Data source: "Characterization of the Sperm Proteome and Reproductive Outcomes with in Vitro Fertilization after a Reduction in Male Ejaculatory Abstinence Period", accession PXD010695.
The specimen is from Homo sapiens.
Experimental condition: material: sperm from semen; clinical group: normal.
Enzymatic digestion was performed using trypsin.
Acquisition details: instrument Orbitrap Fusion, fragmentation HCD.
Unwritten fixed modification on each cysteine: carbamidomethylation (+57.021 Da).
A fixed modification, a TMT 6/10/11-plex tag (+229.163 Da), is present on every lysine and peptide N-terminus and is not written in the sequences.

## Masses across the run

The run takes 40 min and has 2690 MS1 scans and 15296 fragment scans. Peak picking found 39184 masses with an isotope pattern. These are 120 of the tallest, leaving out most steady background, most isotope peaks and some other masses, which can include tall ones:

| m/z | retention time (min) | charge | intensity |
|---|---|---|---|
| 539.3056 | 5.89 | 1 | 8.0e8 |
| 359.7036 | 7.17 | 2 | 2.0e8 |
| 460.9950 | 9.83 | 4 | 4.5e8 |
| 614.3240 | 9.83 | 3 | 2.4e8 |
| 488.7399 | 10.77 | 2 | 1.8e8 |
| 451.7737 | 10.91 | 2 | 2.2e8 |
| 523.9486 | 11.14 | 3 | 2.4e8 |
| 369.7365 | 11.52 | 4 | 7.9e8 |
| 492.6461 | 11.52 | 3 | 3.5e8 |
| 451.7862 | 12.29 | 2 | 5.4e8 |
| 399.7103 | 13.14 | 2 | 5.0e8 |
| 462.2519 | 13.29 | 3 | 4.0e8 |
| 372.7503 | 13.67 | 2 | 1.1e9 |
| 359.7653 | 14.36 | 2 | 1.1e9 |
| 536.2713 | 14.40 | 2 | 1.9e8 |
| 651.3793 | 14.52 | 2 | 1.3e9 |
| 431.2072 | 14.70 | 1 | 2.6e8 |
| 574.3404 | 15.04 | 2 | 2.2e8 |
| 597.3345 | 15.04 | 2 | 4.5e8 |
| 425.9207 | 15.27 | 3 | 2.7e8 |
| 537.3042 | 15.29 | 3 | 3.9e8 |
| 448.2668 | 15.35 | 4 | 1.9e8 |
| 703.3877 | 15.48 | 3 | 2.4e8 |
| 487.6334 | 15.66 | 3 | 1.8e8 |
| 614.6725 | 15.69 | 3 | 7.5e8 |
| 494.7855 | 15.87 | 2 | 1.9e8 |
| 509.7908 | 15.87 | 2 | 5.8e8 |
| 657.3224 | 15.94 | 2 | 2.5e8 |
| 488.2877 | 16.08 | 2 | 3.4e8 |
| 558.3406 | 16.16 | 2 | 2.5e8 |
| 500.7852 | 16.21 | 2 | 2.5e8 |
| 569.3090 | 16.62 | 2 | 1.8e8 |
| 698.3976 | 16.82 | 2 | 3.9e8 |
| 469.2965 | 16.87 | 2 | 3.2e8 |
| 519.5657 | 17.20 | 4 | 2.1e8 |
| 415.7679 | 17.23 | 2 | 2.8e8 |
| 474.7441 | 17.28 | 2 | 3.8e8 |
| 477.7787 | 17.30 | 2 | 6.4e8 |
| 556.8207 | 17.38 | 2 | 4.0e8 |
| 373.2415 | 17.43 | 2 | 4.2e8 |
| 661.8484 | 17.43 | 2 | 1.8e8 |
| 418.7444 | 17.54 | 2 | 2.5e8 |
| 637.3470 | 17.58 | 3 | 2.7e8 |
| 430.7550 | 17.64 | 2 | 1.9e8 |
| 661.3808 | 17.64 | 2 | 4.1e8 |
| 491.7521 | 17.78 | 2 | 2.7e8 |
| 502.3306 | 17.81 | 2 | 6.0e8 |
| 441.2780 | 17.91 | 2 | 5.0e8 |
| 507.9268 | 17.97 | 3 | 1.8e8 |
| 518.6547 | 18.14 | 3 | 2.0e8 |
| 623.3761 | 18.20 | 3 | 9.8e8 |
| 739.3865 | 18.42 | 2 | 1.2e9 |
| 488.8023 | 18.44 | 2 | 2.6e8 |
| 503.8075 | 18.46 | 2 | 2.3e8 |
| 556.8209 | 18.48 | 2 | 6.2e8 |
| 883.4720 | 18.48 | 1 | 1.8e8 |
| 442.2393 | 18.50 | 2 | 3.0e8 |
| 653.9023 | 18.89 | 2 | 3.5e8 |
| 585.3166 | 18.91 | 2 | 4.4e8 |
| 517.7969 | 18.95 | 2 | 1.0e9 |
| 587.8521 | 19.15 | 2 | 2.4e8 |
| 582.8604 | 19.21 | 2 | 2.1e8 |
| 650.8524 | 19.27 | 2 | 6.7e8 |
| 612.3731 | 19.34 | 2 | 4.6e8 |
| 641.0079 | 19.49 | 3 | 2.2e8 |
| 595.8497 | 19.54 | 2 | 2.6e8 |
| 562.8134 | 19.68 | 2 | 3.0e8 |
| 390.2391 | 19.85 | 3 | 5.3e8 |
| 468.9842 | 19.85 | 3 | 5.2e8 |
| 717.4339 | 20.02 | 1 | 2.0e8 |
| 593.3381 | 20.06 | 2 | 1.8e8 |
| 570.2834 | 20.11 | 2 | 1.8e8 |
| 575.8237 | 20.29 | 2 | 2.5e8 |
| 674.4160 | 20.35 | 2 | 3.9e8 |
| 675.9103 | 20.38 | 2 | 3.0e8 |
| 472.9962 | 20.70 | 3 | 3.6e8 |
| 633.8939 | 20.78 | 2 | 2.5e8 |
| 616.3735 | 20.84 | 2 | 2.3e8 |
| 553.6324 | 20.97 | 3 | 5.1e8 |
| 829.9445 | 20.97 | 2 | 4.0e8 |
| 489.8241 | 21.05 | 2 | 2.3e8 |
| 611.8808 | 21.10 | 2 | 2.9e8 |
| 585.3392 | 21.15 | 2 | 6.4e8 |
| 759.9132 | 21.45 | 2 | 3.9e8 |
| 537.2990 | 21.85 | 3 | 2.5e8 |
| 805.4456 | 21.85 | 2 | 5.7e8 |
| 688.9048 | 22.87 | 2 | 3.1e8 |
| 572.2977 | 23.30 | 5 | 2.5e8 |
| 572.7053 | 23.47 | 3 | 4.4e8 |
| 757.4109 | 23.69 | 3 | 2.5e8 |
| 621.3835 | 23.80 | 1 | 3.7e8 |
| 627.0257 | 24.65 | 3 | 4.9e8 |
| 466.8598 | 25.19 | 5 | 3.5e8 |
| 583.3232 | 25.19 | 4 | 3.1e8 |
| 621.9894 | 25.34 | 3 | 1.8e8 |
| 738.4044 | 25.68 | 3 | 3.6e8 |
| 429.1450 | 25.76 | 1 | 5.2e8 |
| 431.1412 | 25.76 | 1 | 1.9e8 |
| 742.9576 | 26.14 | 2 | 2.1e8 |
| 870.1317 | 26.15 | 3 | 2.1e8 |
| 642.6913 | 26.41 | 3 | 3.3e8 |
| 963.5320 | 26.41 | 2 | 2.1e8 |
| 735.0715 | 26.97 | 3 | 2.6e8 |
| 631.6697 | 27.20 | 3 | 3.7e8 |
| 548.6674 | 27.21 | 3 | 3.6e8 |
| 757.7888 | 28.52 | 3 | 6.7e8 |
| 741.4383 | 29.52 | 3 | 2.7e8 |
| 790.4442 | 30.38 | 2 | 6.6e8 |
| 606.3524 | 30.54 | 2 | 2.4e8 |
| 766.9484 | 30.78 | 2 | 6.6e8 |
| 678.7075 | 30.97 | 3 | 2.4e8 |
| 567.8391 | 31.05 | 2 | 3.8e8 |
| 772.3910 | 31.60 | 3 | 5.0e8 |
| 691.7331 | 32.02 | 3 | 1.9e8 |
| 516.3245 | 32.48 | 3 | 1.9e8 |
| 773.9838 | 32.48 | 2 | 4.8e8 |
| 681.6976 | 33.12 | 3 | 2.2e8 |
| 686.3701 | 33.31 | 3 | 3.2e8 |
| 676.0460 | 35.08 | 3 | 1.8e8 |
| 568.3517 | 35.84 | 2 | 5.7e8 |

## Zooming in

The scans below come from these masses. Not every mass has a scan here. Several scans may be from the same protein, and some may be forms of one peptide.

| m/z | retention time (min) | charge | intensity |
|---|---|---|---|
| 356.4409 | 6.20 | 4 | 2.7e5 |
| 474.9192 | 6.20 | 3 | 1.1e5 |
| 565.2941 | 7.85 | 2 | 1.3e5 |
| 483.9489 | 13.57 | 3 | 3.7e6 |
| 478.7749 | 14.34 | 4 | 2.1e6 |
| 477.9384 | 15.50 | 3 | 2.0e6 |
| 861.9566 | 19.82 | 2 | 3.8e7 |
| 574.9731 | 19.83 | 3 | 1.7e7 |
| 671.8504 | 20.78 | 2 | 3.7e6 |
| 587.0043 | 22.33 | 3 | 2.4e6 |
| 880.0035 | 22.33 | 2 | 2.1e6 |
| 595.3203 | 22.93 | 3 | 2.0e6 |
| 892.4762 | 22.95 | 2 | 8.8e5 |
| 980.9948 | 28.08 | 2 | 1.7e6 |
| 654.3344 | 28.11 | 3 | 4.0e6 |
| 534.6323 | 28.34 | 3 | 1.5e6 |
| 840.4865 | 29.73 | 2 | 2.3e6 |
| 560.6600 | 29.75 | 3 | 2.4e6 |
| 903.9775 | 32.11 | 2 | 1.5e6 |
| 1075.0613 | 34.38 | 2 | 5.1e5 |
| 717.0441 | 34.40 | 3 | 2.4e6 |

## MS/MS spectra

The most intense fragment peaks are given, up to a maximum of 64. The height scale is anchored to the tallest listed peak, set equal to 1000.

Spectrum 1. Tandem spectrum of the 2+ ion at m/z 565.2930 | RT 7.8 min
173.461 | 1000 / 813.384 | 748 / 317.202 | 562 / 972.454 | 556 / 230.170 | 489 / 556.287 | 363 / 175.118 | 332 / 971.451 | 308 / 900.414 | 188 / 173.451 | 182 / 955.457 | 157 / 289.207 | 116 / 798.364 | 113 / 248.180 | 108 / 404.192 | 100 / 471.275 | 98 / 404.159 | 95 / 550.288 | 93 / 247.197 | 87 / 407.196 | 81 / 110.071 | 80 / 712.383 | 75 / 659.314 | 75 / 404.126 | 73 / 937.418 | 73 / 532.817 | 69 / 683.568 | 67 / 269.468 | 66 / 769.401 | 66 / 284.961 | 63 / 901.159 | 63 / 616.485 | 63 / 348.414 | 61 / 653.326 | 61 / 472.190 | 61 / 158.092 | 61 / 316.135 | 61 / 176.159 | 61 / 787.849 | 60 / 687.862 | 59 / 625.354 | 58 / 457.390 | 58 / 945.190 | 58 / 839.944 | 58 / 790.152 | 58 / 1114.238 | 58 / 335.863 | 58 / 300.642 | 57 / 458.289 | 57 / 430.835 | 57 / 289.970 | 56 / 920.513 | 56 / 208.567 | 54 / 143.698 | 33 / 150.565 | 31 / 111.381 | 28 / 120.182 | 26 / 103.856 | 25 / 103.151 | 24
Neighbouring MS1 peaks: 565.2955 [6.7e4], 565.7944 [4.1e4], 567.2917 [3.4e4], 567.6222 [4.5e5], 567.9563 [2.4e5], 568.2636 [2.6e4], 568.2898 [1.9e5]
Interpretation: SPGPGSGGER
P(correct): 99%
Protein: Integrator complex assembly factor WDR73 (WDR73, Q6P4I2)
Fragment assignments:
y(1) 175.12
y(7) 659.31
y(9) 813.38
y(9)^2+ 407.20
b(1) 317.20
b(3) 471.28
b(5) 625.35
b(6) 712.38
b(7) 769.40
y(1)-17 158.09
a(1) 289.21
precursor-18^2+ 556.29
whole tag 230.17

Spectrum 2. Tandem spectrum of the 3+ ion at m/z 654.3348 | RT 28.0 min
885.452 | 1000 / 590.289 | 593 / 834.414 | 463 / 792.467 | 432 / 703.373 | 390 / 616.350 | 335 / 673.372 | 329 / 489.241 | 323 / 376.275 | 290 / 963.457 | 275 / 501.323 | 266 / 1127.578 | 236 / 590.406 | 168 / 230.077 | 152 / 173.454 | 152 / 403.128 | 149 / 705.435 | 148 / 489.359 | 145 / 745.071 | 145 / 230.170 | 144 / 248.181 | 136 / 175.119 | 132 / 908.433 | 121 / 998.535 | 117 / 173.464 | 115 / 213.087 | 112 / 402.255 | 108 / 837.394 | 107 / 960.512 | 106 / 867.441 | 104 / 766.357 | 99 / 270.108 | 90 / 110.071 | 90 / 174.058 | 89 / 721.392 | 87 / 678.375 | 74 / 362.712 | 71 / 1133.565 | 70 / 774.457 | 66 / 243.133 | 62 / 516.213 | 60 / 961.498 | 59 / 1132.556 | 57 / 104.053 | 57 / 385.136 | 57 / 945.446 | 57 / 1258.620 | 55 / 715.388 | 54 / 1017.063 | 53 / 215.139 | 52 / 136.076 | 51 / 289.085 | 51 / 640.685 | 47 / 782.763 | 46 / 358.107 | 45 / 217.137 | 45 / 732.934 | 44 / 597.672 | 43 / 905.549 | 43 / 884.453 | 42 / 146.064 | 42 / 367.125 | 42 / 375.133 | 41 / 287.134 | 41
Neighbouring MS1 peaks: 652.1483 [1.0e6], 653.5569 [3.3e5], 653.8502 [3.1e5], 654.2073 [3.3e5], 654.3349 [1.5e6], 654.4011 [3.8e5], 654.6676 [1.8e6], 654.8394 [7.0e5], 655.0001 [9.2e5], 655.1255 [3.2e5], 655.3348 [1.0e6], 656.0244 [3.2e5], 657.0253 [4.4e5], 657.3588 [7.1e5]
Interpretation: TAVDGPDLEMLTGQER
P(correct): 99%
Protein: Peptidyl-prolyl cis-trans isomerase FKBP8 (FKBP8, Q14318)
Fragment assignments:
y(1) 175.12
y(4) 489.24
y(5) 590.29
y(6) 703.37
y(7) 834.41
y(8) 963.46
b(2) 402.26
b(3) 501.32
b(4) 616.35
b(5) 673.37
b(7) 885.45
b(8) 998.54
b(9) 1127.58
b(10) 1258.62
y(2)-17 287.13
y(8)-18 945.45
b(7)-18 867.44
internal PD 213.09
internal LT 215.14
internal LE 243.13
internal DGP 270.11
internal DGPD 385.14
imm M 104.05
whole tag 230.17

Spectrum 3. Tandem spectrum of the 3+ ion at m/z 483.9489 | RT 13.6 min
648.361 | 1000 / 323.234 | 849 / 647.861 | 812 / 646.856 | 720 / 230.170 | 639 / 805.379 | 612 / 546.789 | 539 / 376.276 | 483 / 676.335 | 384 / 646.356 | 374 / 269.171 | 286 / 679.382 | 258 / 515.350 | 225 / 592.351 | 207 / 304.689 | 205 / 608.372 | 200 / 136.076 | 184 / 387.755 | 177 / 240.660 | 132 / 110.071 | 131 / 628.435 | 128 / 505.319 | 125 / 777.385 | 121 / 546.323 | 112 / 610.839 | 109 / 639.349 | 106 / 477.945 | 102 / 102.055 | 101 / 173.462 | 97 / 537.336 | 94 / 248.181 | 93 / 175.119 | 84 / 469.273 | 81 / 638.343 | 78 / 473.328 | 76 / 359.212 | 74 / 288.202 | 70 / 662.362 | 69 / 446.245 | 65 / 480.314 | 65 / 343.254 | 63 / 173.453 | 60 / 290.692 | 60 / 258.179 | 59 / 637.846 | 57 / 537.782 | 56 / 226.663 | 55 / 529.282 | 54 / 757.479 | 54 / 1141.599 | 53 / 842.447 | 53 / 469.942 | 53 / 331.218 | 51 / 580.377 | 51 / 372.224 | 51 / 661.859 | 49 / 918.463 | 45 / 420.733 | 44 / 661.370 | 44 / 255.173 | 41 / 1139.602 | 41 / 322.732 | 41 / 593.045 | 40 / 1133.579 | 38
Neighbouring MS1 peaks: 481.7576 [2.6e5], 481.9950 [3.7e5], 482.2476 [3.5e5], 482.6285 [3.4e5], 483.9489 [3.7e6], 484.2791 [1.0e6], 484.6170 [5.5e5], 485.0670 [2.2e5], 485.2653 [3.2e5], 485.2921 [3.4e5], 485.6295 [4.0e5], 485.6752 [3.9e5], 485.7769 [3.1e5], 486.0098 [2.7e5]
Interpretation: ESTEELRK
P(correct): 99%
Protein: Coiled-coil domain-containing protein 146 (CCDC146, Q8IYE0)
Fragment assignments:
y(1) 376.28
y(3)^2+ 323.23
y(4)^2+ 387.76
b(1) 359.21
b(2) 446.25
b(4) 676.34
b(5) 805.38
b(6) 918.46
b(7)^2+ 537.78
y(2)-17 515.35
y(2)-17^2+ 258.18
y(3)-17 628.44
y(4)-17 757.48
b(3)-18 529.28
a(1) 331.22
a(5) 777.39
precursor-18^3+ 477.95
imm E 102.06
whole tag 230.17
Probable second peptide in the scan: IHGAYSSEK [z=3] - b(2) 480.31, y(2) 505.32, b(3) 537.34, y(3) 592.35, b(4) 608.37, y(4) 679.38, y(5) 842.45

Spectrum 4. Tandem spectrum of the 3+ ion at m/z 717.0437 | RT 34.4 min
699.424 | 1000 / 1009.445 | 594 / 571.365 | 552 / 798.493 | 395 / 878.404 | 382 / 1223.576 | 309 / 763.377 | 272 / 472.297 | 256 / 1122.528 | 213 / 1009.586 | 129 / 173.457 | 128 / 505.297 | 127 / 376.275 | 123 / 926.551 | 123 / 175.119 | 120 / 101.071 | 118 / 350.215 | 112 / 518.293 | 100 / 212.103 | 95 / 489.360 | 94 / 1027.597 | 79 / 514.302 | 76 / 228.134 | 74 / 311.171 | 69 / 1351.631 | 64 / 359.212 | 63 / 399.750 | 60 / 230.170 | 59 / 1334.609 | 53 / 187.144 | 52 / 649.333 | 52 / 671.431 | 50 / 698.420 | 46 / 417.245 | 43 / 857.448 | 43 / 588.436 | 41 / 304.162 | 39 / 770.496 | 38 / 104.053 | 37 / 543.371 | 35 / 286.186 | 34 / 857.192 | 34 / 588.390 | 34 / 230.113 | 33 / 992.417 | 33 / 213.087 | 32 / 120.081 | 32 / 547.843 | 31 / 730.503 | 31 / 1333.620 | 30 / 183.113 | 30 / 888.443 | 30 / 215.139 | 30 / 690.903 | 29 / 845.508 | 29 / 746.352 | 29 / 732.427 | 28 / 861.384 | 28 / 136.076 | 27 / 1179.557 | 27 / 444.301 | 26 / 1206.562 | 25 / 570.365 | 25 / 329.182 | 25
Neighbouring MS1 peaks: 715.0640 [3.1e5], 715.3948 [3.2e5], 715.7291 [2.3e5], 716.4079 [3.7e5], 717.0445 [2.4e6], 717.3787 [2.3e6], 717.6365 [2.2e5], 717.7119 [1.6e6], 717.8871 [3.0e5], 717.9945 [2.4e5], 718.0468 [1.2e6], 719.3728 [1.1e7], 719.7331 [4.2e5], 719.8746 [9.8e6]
Interpretation: ELVQVQTLMDNMTLER
P(correct): 99%
Protein: Early endosome antigen 1 (EEA1, Q15075)
Fragment assignments:
y(1) 175.12
y(2) 304.16
y(3) 417.25
y(4) 518.29
y(5) 649.33
y(6) 763.38
y(7) 878.40
y(8) 1009.45
y(9) 1122.53
y(10) 1223.58
y(11) 1351.63
b(1) 359.21
b(2) 472.30
b(3) 571.37
b(4) 699.42
b(5) 798.49
b(6) 926.55
b(7) 1027.60
y(6)-17 746.35
y(7)-17 861.38
y(8)-17 992.42
y(11)-18 1333.62
y(11)-17 1334.61
b(7)-18 1009.59
a(2) 444.30
a(3) 543.37
a(4) 671.43
a(5) 770.50
internal TL-28 187.14
internal QT-18 212.10
internal TL 215.14
internal VQ 228.13
internal QT 230.11
internal VQT-18 311.17
internal VQT 329.18
imm Q 101.07
imm M 104.05
whole tag 230.17

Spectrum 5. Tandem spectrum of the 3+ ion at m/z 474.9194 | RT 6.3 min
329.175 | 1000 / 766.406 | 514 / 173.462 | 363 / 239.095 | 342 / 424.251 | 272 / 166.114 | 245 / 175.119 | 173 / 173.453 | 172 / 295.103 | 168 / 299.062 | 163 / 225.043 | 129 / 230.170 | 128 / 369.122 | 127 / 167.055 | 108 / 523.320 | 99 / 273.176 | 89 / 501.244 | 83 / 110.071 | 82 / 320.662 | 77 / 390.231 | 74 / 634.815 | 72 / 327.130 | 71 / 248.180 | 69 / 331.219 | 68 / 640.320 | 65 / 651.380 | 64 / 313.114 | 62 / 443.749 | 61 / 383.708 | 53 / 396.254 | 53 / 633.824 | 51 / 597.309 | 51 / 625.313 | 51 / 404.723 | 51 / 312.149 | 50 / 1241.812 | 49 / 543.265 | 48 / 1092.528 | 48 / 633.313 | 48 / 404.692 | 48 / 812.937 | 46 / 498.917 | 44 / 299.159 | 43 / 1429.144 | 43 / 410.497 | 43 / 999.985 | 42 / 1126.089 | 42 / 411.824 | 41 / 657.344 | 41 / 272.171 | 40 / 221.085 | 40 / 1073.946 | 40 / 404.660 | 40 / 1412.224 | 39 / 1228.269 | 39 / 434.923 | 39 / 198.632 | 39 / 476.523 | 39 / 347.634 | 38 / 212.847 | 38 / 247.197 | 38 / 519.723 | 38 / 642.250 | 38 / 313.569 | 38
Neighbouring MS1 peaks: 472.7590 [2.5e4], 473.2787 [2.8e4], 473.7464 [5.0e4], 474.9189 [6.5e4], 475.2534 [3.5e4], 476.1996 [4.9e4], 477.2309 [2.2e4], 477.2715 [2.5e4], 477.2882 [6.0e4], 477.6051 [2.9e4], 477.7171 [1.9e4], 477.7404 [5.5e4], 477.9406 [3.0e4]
Interpretation: GHVQDPNDRR
P(correct): 98%
Protein: N-alpha-acetyltransferase 25, NatB auxiliary subunit (NAA25, Q14CX7)
Fragment assignments:
y(1) 175.12
y(2) 331.22
y(2)^2+ 166.11
y(5) 657.34
y(5)^2+ 329.18
b(2) 424.25
b(3) 523.32
b(4) 651.38
b(5) 766.41
b(5)^2+ 383.71
b(8) 1092.53
y(4)-17 543.27
y(5)-17 640.32
y(5)-17^2+ 320.66
a(2) 396.25
internal DPN 327.13
imm H 110.07
whole tag 230.17

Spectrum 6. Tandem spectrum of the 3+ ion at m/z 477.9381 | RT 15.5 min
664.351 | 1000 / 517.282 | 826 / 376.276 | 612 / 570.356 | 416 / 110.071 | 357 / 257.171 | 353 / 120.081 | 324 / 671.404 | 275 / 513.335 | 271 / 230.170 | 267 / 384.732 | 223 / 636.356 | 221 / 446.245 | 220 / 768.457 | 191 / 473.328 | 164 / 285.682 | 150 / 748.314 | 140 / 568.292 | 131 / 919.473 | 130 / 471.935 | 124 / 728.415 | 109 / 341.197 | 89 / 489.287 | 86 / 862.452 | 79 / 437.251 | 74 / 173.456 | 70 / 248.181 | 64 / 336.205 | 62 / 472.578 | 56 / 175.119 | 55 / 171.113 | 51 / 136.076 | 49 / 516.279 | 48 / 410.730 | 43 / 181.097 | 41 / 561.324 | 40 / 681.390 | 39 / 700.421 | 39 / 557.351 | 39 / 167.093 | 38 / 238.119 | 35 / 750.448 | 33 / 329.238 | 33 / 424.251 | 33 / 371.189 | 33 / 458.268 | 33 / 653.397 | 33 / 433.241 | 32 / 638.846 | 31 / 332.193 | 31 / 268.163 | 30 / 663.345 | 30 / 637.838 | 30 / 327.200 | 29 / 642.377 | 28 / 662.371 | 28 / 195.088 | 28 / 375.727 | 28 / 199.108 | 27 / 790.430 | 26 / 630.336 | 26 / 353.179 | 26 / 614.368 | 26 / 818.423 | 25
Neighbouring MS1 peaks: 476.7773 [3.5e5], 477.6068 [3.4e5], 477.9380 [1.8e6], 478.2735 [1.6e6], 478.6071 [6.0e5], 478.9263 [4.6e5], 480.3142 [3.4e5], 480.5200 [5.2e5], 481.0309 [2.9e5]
Interpretation: SEAFPTGHK
P(correct): 99%
Protein: Spermatogenesis-associated protein 31E1 (SPATA31E1, Q6ZUB1)
Fragment assignments:
y(1) 376.28
y(2) 513.34
y(2)^2+ 257.17
y(3) 570.36
y(3)^2+ 285.68
y(4) 671.40
y(4)^2+ 336.21
y(5) 768.46
y(5)^2+ 384.73
y(6)^2+ 458.27
b(2) 446.25
b(3) 517.28
b(4) 664.35
b(6) 862.45
b(7) 919.47
y(4)-18 653.40
y(4)-18^2+ 327.20
y(5)-18 750.45
y(5)-18^2+ 375.73
a(3) 489.29
a(4) 636.36
precursor-18^3+ 471.94
internal GH-28 167.09
internal PT-28 171.11
internal PT-18 181.10
internal GH 195.09
internal PT 199.11
imm H 110.07
imm F 120.08
whole tag 230.17

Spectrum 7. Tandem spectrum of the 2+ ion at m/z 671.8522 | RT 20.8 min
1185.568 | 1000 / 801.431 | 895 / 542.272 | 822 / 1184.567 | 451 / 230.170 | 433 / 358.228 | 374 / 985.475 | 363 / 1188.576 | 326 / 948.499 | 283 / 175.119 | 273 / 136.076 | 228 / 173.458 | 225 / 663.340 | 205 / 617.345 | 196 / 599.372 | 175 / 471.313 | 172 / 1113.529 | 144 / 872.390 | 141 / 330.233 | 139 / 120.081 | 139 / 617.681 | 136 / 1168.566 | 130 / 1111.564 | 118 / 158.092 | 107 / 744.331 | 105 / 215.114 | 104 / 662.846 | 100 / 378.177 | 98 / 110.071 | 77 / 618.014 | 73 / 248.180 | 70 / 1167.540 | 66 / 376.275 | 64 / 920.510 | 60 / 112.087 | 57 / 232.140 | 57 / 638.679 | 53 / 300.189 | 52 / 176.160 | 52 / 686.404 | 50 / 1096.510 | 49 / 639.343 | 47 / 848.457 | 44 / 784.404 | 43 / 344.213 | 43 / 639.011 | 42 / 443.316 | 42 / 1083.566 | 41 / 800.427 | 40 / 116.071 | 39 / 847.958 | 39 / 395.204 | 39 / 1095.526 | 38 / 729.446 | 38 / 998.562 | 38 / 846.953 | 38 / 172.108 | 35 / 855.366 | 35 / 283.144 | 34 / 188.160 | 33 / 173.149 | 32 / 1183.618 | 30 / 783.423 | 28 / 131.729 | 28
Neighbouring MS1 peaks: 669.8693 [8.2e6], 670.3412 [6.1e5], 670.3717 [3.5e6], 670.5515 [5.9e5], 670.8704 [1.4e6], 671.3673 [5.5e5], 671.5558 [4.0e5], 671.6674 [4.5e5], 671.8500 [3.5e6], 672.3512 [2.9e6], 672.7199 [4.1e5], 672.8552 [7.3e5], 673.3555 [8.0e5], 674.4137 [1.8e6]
Interpretation: QLQSDFYGR
P(correct): 99%
Protein: Early endosome antigen 1 (EEA1, Q15075)
Fragment assignments:
y(1) 175.12
y(2) 232.14
y(3) 395.20
y(4) 542.27
y(6) 744.33
y(7) 872.39
y(8) 985.48
b(1) 358.23
b(2) 471.31
b(3) 599.37
b(4) 686.40
b(5) 801.43
b(6) 948.50
b(7) 1111.56
y(1)-17 158.09
y(2)-17 215.11
y(3)-17 378.18
y(7)-17 855.37
b(5)-18 783.42
b(5)-17 784.40
a(1) 330.23
a(2) 443.32
a(6) 920.51
a(7) 1083.57
precursor-18^2+ 662.85
precursor-17^2+ 663.34
imm R-17 112.09
imm F 120.08
imm Y 136.08
whole tag 230.17

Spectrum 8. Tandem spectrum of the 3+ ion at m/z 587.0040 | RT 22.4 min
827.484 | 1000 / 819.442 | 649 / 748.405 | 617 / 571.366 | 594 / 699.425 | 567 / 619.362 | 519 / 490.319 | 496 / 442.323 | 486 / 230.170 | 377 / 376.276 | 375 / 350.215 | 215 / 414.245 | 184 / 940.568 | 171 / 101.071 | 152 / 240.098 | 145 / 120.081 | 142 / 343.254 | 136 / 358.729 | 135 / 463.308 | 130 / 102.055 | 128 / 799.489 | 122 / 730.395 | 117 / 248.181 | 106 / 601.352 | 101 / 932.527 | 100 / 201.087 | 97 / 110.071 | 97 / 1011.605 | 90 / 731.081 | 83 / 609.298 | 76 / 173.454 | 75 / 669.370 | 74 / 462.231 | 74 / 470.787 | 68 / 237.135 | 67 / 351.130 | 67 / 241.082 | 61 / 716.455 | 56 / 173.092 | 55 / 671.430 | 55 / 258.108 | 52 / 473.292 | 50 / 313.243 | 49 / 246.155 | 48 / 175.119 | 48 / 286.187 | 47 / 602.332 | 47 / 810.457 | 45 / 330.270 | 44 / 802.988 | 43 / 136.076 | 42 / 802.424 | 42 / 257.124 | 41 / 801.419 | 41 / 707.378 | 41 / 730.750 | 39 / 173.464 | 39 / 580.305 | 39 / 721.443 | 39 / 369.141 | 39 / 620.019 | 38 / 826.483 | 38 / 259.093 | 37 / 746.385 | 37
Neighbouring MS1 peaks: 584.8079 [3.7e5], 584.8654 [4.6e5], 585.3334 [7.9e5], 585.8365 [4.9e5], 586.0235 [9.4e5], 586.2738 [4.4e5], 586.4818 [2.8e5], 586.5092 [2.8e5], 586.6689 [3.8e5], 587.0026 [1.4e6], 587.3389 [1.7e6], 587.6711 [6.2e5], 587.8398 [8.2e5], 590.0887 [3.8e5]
Interpretation: LVEQQLAEENK
P(correct): 99%
Protein: Coiled-coil domain-containing protein 146 (CCDC146, Q8IYE0)
Fragment assignments:
y(1) 376.28
y(2) 490.32
y(3) 619.36
y(4) 748.41
y(5) 819.44
y(6) 932.53
b(1) 343.25
b(2) 442.32
b(3) 571.37
b(4) 699.43
b(5) 827.48
b(6) 940.57
b(7) 1011.61
y(2)-17 473.29
y(3)-18 601.35
y(3)-17 602.33
y(4)-18 730.40
b(5)-17 810.46
a(4) 671.43
a(5) 799.49
internal AE-28 173.09
internal AE 201.09
internal EQ-18 240.10
internal EE-18 241.08
internal QQ 257.12
internal EQ 258.11
internal EE 259.09
imm Q 101.07
imm E 102.06
whole tag 230.17

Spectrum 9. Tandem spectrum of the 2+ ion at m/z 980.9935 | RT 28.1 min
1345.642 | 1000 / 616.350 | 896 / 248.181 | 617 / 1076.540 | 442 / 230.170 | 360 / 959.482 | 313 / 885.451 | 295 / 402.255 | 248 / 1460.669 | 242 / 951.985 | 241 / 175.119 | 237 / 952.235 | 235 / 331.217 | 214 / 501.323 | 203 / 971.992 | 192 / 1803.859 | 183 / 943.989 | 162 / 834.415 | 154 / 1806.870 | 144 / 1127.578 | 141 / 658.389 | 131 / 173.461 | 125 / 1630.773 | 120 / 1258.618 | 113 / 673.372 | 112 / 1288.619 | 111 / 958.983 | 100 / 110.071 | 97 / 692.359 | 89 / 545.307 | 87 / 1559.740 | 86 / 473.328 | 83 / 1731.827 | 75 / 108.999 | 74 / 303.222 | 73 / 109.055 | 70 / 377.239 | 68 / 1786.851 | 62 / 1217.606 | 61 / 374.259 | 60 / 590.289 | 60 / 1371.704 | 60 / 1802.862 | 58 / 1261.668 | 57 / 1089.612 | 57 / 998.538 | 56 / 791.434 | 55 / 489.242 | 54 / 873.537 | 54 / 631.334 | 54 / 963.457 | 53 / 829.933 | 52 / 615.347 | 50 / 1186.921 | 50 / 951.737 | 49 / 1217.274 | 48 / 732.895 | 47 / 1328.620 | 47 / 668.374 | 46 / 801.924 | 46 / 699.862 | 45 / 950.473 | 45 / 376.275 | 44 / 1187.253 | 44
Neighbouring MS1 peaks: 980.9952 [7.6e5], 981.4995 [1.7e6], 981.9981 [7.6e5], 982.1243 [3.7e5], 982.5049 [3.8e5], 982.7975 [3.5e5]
Same neutral mass as scan 2, in a different charge state and at about the same time. Recurring here: scan 2's b(8), b(9), b(10), y(1), y(4), y(5), y(7) and y(8).
Interpretation: TAVDGPDLEMLTGQER
P(correct): 99%
Protein: Peptidyl-prolyl cis-trans isomerase FKBP8 (FKBP8, Q14318)
Fragment assignments:
y(1) 175.12
y(4) 489.24
y(5) 590.29
y(7) 834.42
y(8) 963.46
y(9) 1076.54
y(11) 1288.62
y(12) 1345.64
y(13) 1460.67
y(14) 1559.74
y(15) 1630.77
b(1) 331.22
b(2) 402.26
b(3) 501.32
b(4) 616.35
b(5) 673.37
b(7) 885.45
b(8) 998.54
b(9) 1127.58
b(10) 1258.62
b(11) 1371.70
y(12)-17 1328.62
a(1) 303.22
a(2) 374.26
a(3) 473.33
precursor-18^2+ 971.99
whole tag 230.17

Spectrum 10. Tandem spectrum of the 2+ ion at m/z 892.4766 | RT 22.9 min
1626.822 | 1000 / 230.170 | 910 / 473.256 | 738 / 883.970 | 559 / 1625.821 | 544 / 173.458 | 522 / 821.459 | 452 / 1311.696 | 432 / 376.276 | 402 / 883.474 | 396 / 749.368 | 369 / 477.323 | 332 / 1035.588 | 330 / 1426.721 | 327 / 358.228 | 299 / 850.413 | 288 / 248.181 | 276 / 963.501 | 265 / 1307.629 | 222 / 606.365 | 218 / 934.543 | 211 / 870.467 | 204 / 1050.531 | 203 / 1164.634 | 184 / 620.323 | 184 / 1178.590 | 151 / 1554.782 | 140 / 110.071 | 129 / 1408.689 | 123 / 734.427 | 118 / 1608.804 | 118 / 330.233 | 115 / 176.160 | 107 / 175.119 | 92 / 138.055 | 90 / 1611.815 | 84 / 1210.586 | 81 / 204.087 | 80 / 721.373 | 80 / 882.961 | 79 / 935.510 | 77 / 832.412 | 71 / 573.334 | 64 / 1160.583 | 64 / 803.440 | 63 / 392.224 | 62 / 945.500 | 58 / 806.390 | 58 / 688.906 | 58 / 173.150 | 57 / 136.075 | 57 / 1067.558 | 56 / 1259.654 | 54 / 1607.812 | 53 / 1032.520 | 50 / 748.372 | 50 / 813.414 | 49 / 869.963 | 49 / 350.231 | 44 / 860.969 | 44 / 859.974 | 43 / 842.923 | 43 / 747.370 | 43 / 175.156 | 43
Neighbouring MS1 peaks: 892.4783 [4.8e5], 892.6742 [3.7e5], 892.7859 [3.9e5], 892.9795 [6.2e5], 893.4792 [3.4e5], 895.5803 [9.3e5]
Interpretation: QDFETLSQETK
P(correct): 99%
Protein: Early endosome antigen 1 (EEA1, Q15075)
Fragment assignments:
y(1) 376.28
y(2) 477.32
y(3) 606.37
y(4) 734.43
y(5) 821.46
y(6) 934.54
y(7) 1035.59
y(8) 1164.63
y(9) 1311.70
y(10) 1426.72
b(1) 358.23
b(2) 473.26
b(3) 620.32
b(4) 749.37
b(5) 850.41
b(6) 963.50
b(7) 1050.53
b(8) 1178.59
b(9) 1307.63
b(10) 1408.69
y(5)-18 803.44
b(5)-18 832.41
b(7)-18 1032.52
b(8)-18 1160.58
a(1) 330.23
a(4) 721.37
precursor-18^2+ 883.47
precursor-17^2+ 883.97
whole tag 230.17

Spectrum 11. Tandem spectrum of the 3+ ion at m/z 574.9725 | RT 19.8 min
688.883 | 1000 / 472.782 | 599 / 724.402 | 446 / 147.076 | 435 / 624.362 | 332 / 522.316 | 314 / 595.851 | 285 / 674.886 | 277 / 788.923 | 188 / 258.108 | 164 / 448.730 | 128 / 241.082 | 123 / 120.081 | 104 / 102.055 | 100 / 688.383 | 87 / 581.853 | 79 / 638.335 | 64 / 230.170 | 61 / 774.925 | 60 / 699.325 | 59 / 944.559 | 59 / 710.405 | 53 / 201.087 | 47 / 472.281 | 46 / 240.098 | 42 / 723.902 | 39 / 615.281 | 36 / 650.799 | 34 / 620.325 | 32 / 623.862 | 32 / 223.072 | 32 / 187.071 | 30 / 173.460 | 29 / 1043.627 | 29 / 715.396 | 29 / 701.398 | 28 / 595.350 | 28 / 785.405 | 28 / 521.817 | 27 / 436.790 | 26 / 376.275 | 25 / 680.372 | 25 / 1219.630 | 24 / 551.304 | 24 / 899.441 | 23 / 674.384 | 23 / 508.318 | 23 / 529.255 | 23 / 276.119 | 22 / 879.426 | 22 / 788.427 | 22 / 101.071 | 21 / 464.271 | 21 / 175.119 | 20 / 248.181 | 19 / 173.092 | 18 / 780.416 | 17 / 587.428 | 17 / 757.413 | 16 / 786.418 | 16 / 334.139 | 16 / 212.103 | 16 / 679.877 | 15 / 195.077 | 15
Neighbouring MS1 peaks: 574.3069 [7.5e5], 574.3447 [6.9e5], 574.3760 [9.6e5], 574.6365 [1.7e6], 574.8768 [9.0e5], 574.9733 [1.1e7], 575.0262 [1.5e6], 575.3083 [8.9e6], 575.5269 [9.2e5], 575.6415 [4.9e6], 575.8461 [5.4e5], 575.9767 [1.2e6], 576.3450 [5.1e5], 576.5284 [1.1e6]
Interpretation: KQNDVFGEAEQ
P(correct): 99%
Protein: Rab GDP dissociation inhibitor alpha (GDI1, P31150)
Fragment assignments:
y(1) 147.08
y(2) 276.12
b(1) 587.43
b(4) 944.56
b(4)^2+ 472.78
b(5) 1043.63
b(5)^2+ 522.32
b(6)^2+ 595.85
b(7)^2+ 624.36
b(8)^2+ 688.88
b(9)^2+ 724.40
b(10)^2+ 788.92
y(2)-18 258.11
b(4)-17^2+ 464.27
b(8)-18^2+ 679.88
b(8)-17^2+ 680.37
b(9)-18^2+ 715.40
b(10)-17^2+ 780.42
internal EA-28 173.09
internal GE 187.07
internal EA 201.09
internal FGE 334.14
imm Q 101.07
imm E 102.06
imm F 120.08
whole tag 230.17

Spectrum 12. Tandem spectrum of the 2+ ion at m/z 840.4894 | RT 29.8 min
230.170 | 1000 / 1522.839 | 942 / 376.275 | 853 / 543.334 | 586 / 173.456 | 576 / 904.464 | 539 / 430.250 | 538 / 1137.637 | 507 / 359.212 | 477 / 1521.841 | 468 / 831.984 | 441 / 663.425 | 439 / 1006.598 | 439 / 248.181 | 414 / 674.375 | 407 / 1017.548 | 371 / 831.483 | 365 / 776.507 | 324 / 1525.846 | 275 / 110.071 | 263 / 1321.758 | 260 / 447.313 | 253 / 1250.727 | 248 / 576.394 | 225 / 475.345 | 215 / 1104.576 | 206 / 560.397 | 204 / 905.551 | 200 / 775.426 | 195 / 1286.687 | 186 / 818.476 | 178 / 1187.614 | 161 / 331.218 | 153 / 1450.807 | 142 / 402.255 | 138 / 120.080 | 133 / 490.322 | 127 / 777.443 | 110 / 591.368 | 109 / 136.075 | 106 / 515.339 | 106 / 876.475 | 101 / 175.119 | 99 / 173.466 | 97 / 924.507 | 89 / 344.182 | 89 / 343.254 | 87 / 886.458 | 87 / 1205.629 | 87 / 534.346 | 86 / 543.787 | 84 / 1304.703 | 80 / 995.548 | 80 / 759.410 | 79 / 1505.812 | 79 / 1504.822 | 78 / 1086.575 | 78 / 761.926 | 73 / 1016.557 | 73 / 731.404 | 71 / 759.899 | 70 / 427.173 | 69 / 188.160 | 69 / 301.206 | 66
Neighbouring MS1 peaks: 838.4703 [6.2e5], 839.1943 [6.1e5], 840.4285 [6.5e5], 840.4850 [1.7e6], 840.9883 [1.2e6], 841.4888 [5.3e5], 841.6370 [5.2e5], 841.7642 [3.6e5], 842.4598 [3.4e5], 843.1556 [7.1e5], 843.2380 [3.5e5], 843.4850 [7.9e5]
Interpretation: EALMTELSTVK
P(correct): 99%
Protein: Early endosome antigen 1 (EEA1, Q15075)
Fragment assignments:
y(1) 376.28
y(2) 475.35
y(3) 576.39
y(4) 663.43
y(5) 776.51
y(6) 905.55
y(7) 1006.60
y(8) 1137.64
y(9) 1250.73
y(10) 1321.76
b(1) 359.21
b(2) 430.25
b(3) 543.33
b(4) 674.38
b(5) 775.43
b(6) 904.46
b(7) 1017.55
b(8) 1104.58
b(9) 1205.63
b(10) 1304.70
b(6)-18 886.46
b(8)-18 1086.58
b(9)-18 1187.61
b(10)-18 1286.69
a(1) 331.22
a(2) 402.26
a(3) 515.34
a(6) 876.48
precursor-18^2+ 831.48
internal TEL 344.18
whole tag 230.17
precursor-18^2+ iso1 831.98

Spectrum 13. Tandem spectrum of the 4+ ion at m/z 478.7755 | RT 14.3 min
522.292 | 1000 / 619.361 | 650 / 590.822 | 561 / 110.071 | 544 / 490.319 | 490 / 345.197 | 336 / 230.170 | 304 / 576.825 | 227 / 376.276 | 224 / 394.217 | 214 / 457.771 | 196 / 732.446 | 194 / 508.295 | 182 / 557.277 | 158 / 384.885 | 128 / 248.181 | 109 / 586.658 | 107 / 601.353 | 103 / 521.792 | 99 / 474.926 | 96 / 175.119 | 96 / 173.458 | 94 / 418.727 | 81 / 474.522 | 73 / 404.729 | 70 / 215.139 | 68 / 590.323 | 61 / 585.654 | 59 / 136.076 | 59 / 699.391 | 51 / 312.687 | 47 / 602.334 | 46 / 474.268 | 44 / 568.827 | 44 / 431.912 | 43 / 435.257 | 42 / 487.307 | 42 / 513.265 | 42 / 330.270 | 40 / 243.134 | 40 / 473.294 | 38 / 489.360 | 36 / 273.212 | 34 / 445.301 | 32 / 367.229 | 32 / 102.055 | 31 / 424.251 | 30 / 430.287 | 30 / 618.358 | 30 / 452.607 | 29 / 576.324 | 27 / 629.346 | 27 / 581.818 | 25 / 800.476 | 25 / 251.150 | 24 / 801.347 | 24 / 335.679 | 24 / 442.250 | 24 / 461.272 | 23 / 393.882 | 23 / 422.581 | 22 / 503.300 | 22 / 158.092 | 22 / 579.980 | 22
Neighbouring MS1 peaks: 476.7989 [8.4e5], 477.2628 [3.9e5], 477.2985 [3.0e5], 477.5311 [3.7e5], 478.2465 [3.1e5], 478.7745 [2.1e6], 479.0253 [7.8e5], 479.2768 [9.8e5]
Interpretation: DPDKEHLENK
P(correct): 99%
Protein: Spermatogenesis-associated protein 31E1 (SPATA31E1, Q6ZUB1)
Fragment assignments:
y(1) 376.28
y(2) 490.32
y(3) 619.36
y(4) 732.45
y(5)^2+ 435.26
y(7)^3+ 452.61
b(1) 345.20
b(2) 442.25
b(3) 557.28
b(4)^2+ 457.77
b(5)^2+ 522.29
b(6)^2+ 590.82
b(6)^3+ 394.22
b(7)^3+ 431.91
b(8)^3+ 474.93
y(2)-17 473.29
y(3)-18 601.35
y(3)-17 602.33
b(6)-18^2+ 581.82
precursor-18^4+ 474.27
precursor-17^4+ 474.52
internal LE-28 215.14
internal LE 243.13
internal HL 251.15
internal KE 487.31
internal PDKE 699.39
imm E 102.06
imm H 110.07
whole tag 230.17

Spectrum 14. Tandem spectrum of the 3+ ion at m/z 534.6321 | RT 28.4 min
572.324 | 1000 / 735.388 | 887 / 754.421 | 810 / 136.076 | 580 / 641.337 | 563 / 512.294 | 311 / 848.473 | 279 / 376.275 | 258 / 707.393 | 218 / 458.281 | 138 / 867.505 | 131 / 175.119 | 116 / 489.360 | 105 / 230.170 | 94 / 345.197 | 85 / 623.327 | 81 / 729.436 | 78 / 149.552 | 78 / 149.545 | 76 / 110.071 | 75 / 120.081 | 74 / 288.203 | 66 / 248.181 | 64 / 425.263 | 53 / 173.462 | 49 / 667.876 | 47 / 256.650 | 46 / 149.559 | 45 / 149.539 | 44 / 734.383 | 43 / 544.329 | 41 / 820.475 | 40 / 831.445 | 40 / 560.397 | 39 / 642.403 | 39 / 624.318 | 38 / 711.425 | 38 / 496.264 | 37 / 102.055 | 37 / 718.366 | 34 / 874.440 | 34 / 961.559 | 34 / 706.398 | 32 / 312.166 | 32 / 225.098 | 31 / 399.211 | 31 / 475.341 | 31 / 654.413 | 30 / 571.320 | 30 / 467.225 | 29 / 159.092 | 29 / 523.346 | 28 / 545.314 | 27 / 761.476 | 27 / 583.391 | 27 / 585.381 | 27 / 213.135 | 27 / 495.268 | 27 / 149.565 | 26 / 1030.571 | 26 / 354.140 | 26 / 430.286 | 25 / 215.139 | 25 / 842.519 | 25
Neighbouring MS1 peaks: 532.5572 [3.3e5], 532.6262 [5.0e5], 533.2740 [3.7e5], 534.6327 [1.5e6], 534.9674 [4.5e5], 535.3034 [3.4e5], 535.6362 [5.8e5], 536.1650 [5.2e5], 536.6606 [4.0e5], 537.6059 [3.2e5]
Interpretation: DLNYLLESHLR
P(correct): 99%
Protein: Spermatogenesis-associated protein 31E1 (SPATA31E1, Q6ZUB1)
Fragment assignments:
y(1) 175.12
y(2) 288.20
y(3) 425.26
y(3)^2+ 213.14
y(4) 512.29
y(4)^2+ 256.65
y(5) 641.34
y(6) 754.42
y(7) 867.51
y(8) 1030.57
b(1) 345.20
b(2) 458.28
b(3) 572.32
b(4) 735.39
b(5) 848.47
b(6) 961.56
y(4)-17 495.27
y(5)-18 623.33
y(5)-18^2+ 312.17
b(4)-17 718.37
b(5)-17 831.45
a(2) 430.29
a(3) 544.33
a(4) 707.39
a(5) 820.48
internal SH 225.10
internal ESH 354.14
internal LESH 467.23
imm E 102.06
imm H 110.07
imm Y 136.08
whole tag 230.17
Probable second peptide in the scan: EIIGSLSNAIK [z=3] - y(1) 376.28, y(2) 489.36, y(3) 560.40, b(3) 585.38, b(4) 642.40, b(5) 729.44, y(5) 761.48, b(6) 842.52

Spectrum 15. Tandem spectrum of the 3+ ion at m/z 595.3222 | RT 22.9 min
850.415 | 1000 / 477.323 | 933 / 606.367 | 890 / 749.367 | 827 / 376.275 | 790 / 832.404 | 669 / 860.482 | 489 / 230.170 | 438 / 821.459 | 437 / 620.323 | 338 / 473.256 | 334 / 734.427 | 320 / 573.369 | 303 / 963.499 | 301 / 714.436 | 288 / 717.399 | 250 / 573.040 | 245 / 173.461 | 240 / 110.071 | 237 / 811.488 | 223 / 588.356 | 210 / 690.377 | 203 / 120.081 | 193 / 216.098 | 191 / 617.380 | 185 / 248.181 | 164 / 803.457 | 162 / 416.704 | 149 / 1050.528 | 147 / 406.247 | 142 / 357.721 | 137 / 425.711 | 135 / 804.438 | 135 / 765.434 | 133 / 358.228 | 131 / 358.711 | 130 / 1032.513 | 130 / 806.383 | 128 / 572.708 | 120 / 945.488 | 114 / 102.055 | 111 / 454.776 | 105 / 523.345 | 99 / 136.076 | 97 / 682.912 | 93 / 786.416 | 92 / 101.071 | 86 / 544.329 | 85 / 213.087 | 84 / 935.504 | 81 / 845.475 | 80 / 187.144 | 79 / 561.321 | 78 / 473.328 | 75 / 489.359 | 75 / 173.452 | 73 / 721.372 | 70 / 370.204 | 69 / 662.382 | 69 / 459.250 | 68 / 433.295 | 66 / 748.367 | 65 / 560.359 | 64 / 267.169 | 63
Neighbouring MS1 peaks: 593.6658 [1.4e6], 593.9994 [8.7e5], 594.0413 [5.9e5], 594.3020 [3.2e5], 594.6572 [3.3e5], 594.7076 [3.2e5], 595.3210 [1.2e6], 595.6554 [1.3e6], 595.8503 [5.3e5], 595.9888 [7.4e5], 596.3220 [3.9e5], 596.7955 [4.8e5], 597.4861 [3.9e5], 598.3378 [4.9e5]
Same neutral mass as scan 10, in a different charge state and at about the same time. Shared peaks include that scan's b(5), b(6), b(7), y(1), y(2), y(3), y(4) and y(5).
Interpretation: QDFETLSQETK
P(correct): 99%
Protein: Early endosome antigen 1 (EEA1, Q15075)
Fragment assignments:
y(1) 376.28
y(2) 477.32
y(3) 606.37
y(4) 734.43
y(5) 821.46
b(1) 358.23
b(2) 473.26
b(3) 620.32
b(4) 749.37
b(5) 850.42
b(6) 963.50
b(7) 1050.53
y(3)-18 588.36
y(4)-17 717.40
y(4)-18^2+ 358.71
b(5)-18 832.40
b(6)-18 945.49
b(7)-18 1032.51
a(4) 721.37
a(6) 935.50
internal SQ 216.10
imm Q 101.07
imm E 102.06
imm F 120.08
whole tag 230.17

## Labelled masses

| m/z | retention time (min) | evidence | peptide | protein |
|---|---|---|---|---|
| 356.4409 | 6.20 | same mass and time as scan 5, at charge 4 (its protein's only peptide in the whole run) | GHVQDPNDRR | NAA25 (rests on one peptide) |
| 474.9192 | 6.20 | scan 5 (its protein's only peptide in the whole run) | GHVQDPNDRR | NAA25 (rests on one peptide) |
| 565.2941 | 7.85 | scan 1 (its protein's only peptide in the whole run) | SPGPGSGGER | WDR73 (rests on one peptide) |
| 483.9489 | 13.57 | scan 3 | ESTEELRK | CCDC146 |
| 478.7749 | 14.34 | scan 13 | DPDKEHLENK | SPATA31E1 |
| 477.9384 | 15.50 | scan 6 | SEAFPTGHK | SPATA31E1 |
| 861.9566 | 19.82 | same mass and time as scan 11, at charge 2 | KQNDVFGEAEQ | GDI1 |
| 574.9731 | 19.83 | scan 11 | KQNDVFGEAEQ | GDI1 |
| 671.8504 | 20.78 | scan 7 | QLQSDFYGR | EEA1 |
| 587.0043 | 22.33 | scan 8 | LVEQQLAEENK | CCDC146 |
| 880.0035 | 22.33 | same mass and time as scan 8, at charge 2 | LVEQQLAEENK | CCDC146 |
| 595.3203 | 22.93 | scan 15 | QDFETLSQETK | EEA1 |
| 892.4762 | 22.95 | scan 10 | QDFETLSQETK | EEA1 |
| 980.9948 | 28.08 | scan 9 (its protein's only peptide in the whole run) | TAVDGPDLEMLTGQER | FKBP8 (rests on one peptide) |
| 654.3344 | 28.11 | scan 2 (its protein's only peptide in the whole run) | TAVDGPDLEMLTGQER | FKBP8 (rests on one peptide) |
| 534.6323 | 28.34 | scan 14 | DLNYLLESHLR | SPATA31E1 |
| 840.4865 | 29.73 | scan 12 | EALMTELSTVK | EEA1 |
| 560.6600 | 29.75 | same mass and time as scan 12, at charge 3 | EALMTELSTVK | EEA1 |
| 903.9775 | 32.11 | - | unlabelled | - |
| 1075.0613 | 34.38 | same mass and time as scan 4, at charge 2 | ELVQVQTLMDNMTLER | EEA1 |
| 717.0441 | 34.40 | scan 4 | ELVQVQTLMDNMTLER | EEA1 |

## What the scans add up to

- Scans 3 and 8: 2 peptides of Coiled-coil domain-containing protein 146 (CCDC146, Q8IYE0). These scans cover residues 180-187 and 433-443 of its 955 residues.
- Scans 4, 7, 10, 12 and 15: 4 peptides of Early endosome antigen 1 (EEA1, Q15075). These scans cover residues 229-244, 814-824, 849-859 and 1030-1038 of its 1411 residues.
- Scans 6, 13 and 14: 3 peptides of Spermatogenesis-associated protein 31E1 (SPATA31E1, Q6ZUB1). These scans cover residues 135-145, 755-764 and 946-954 of its 1445 residues.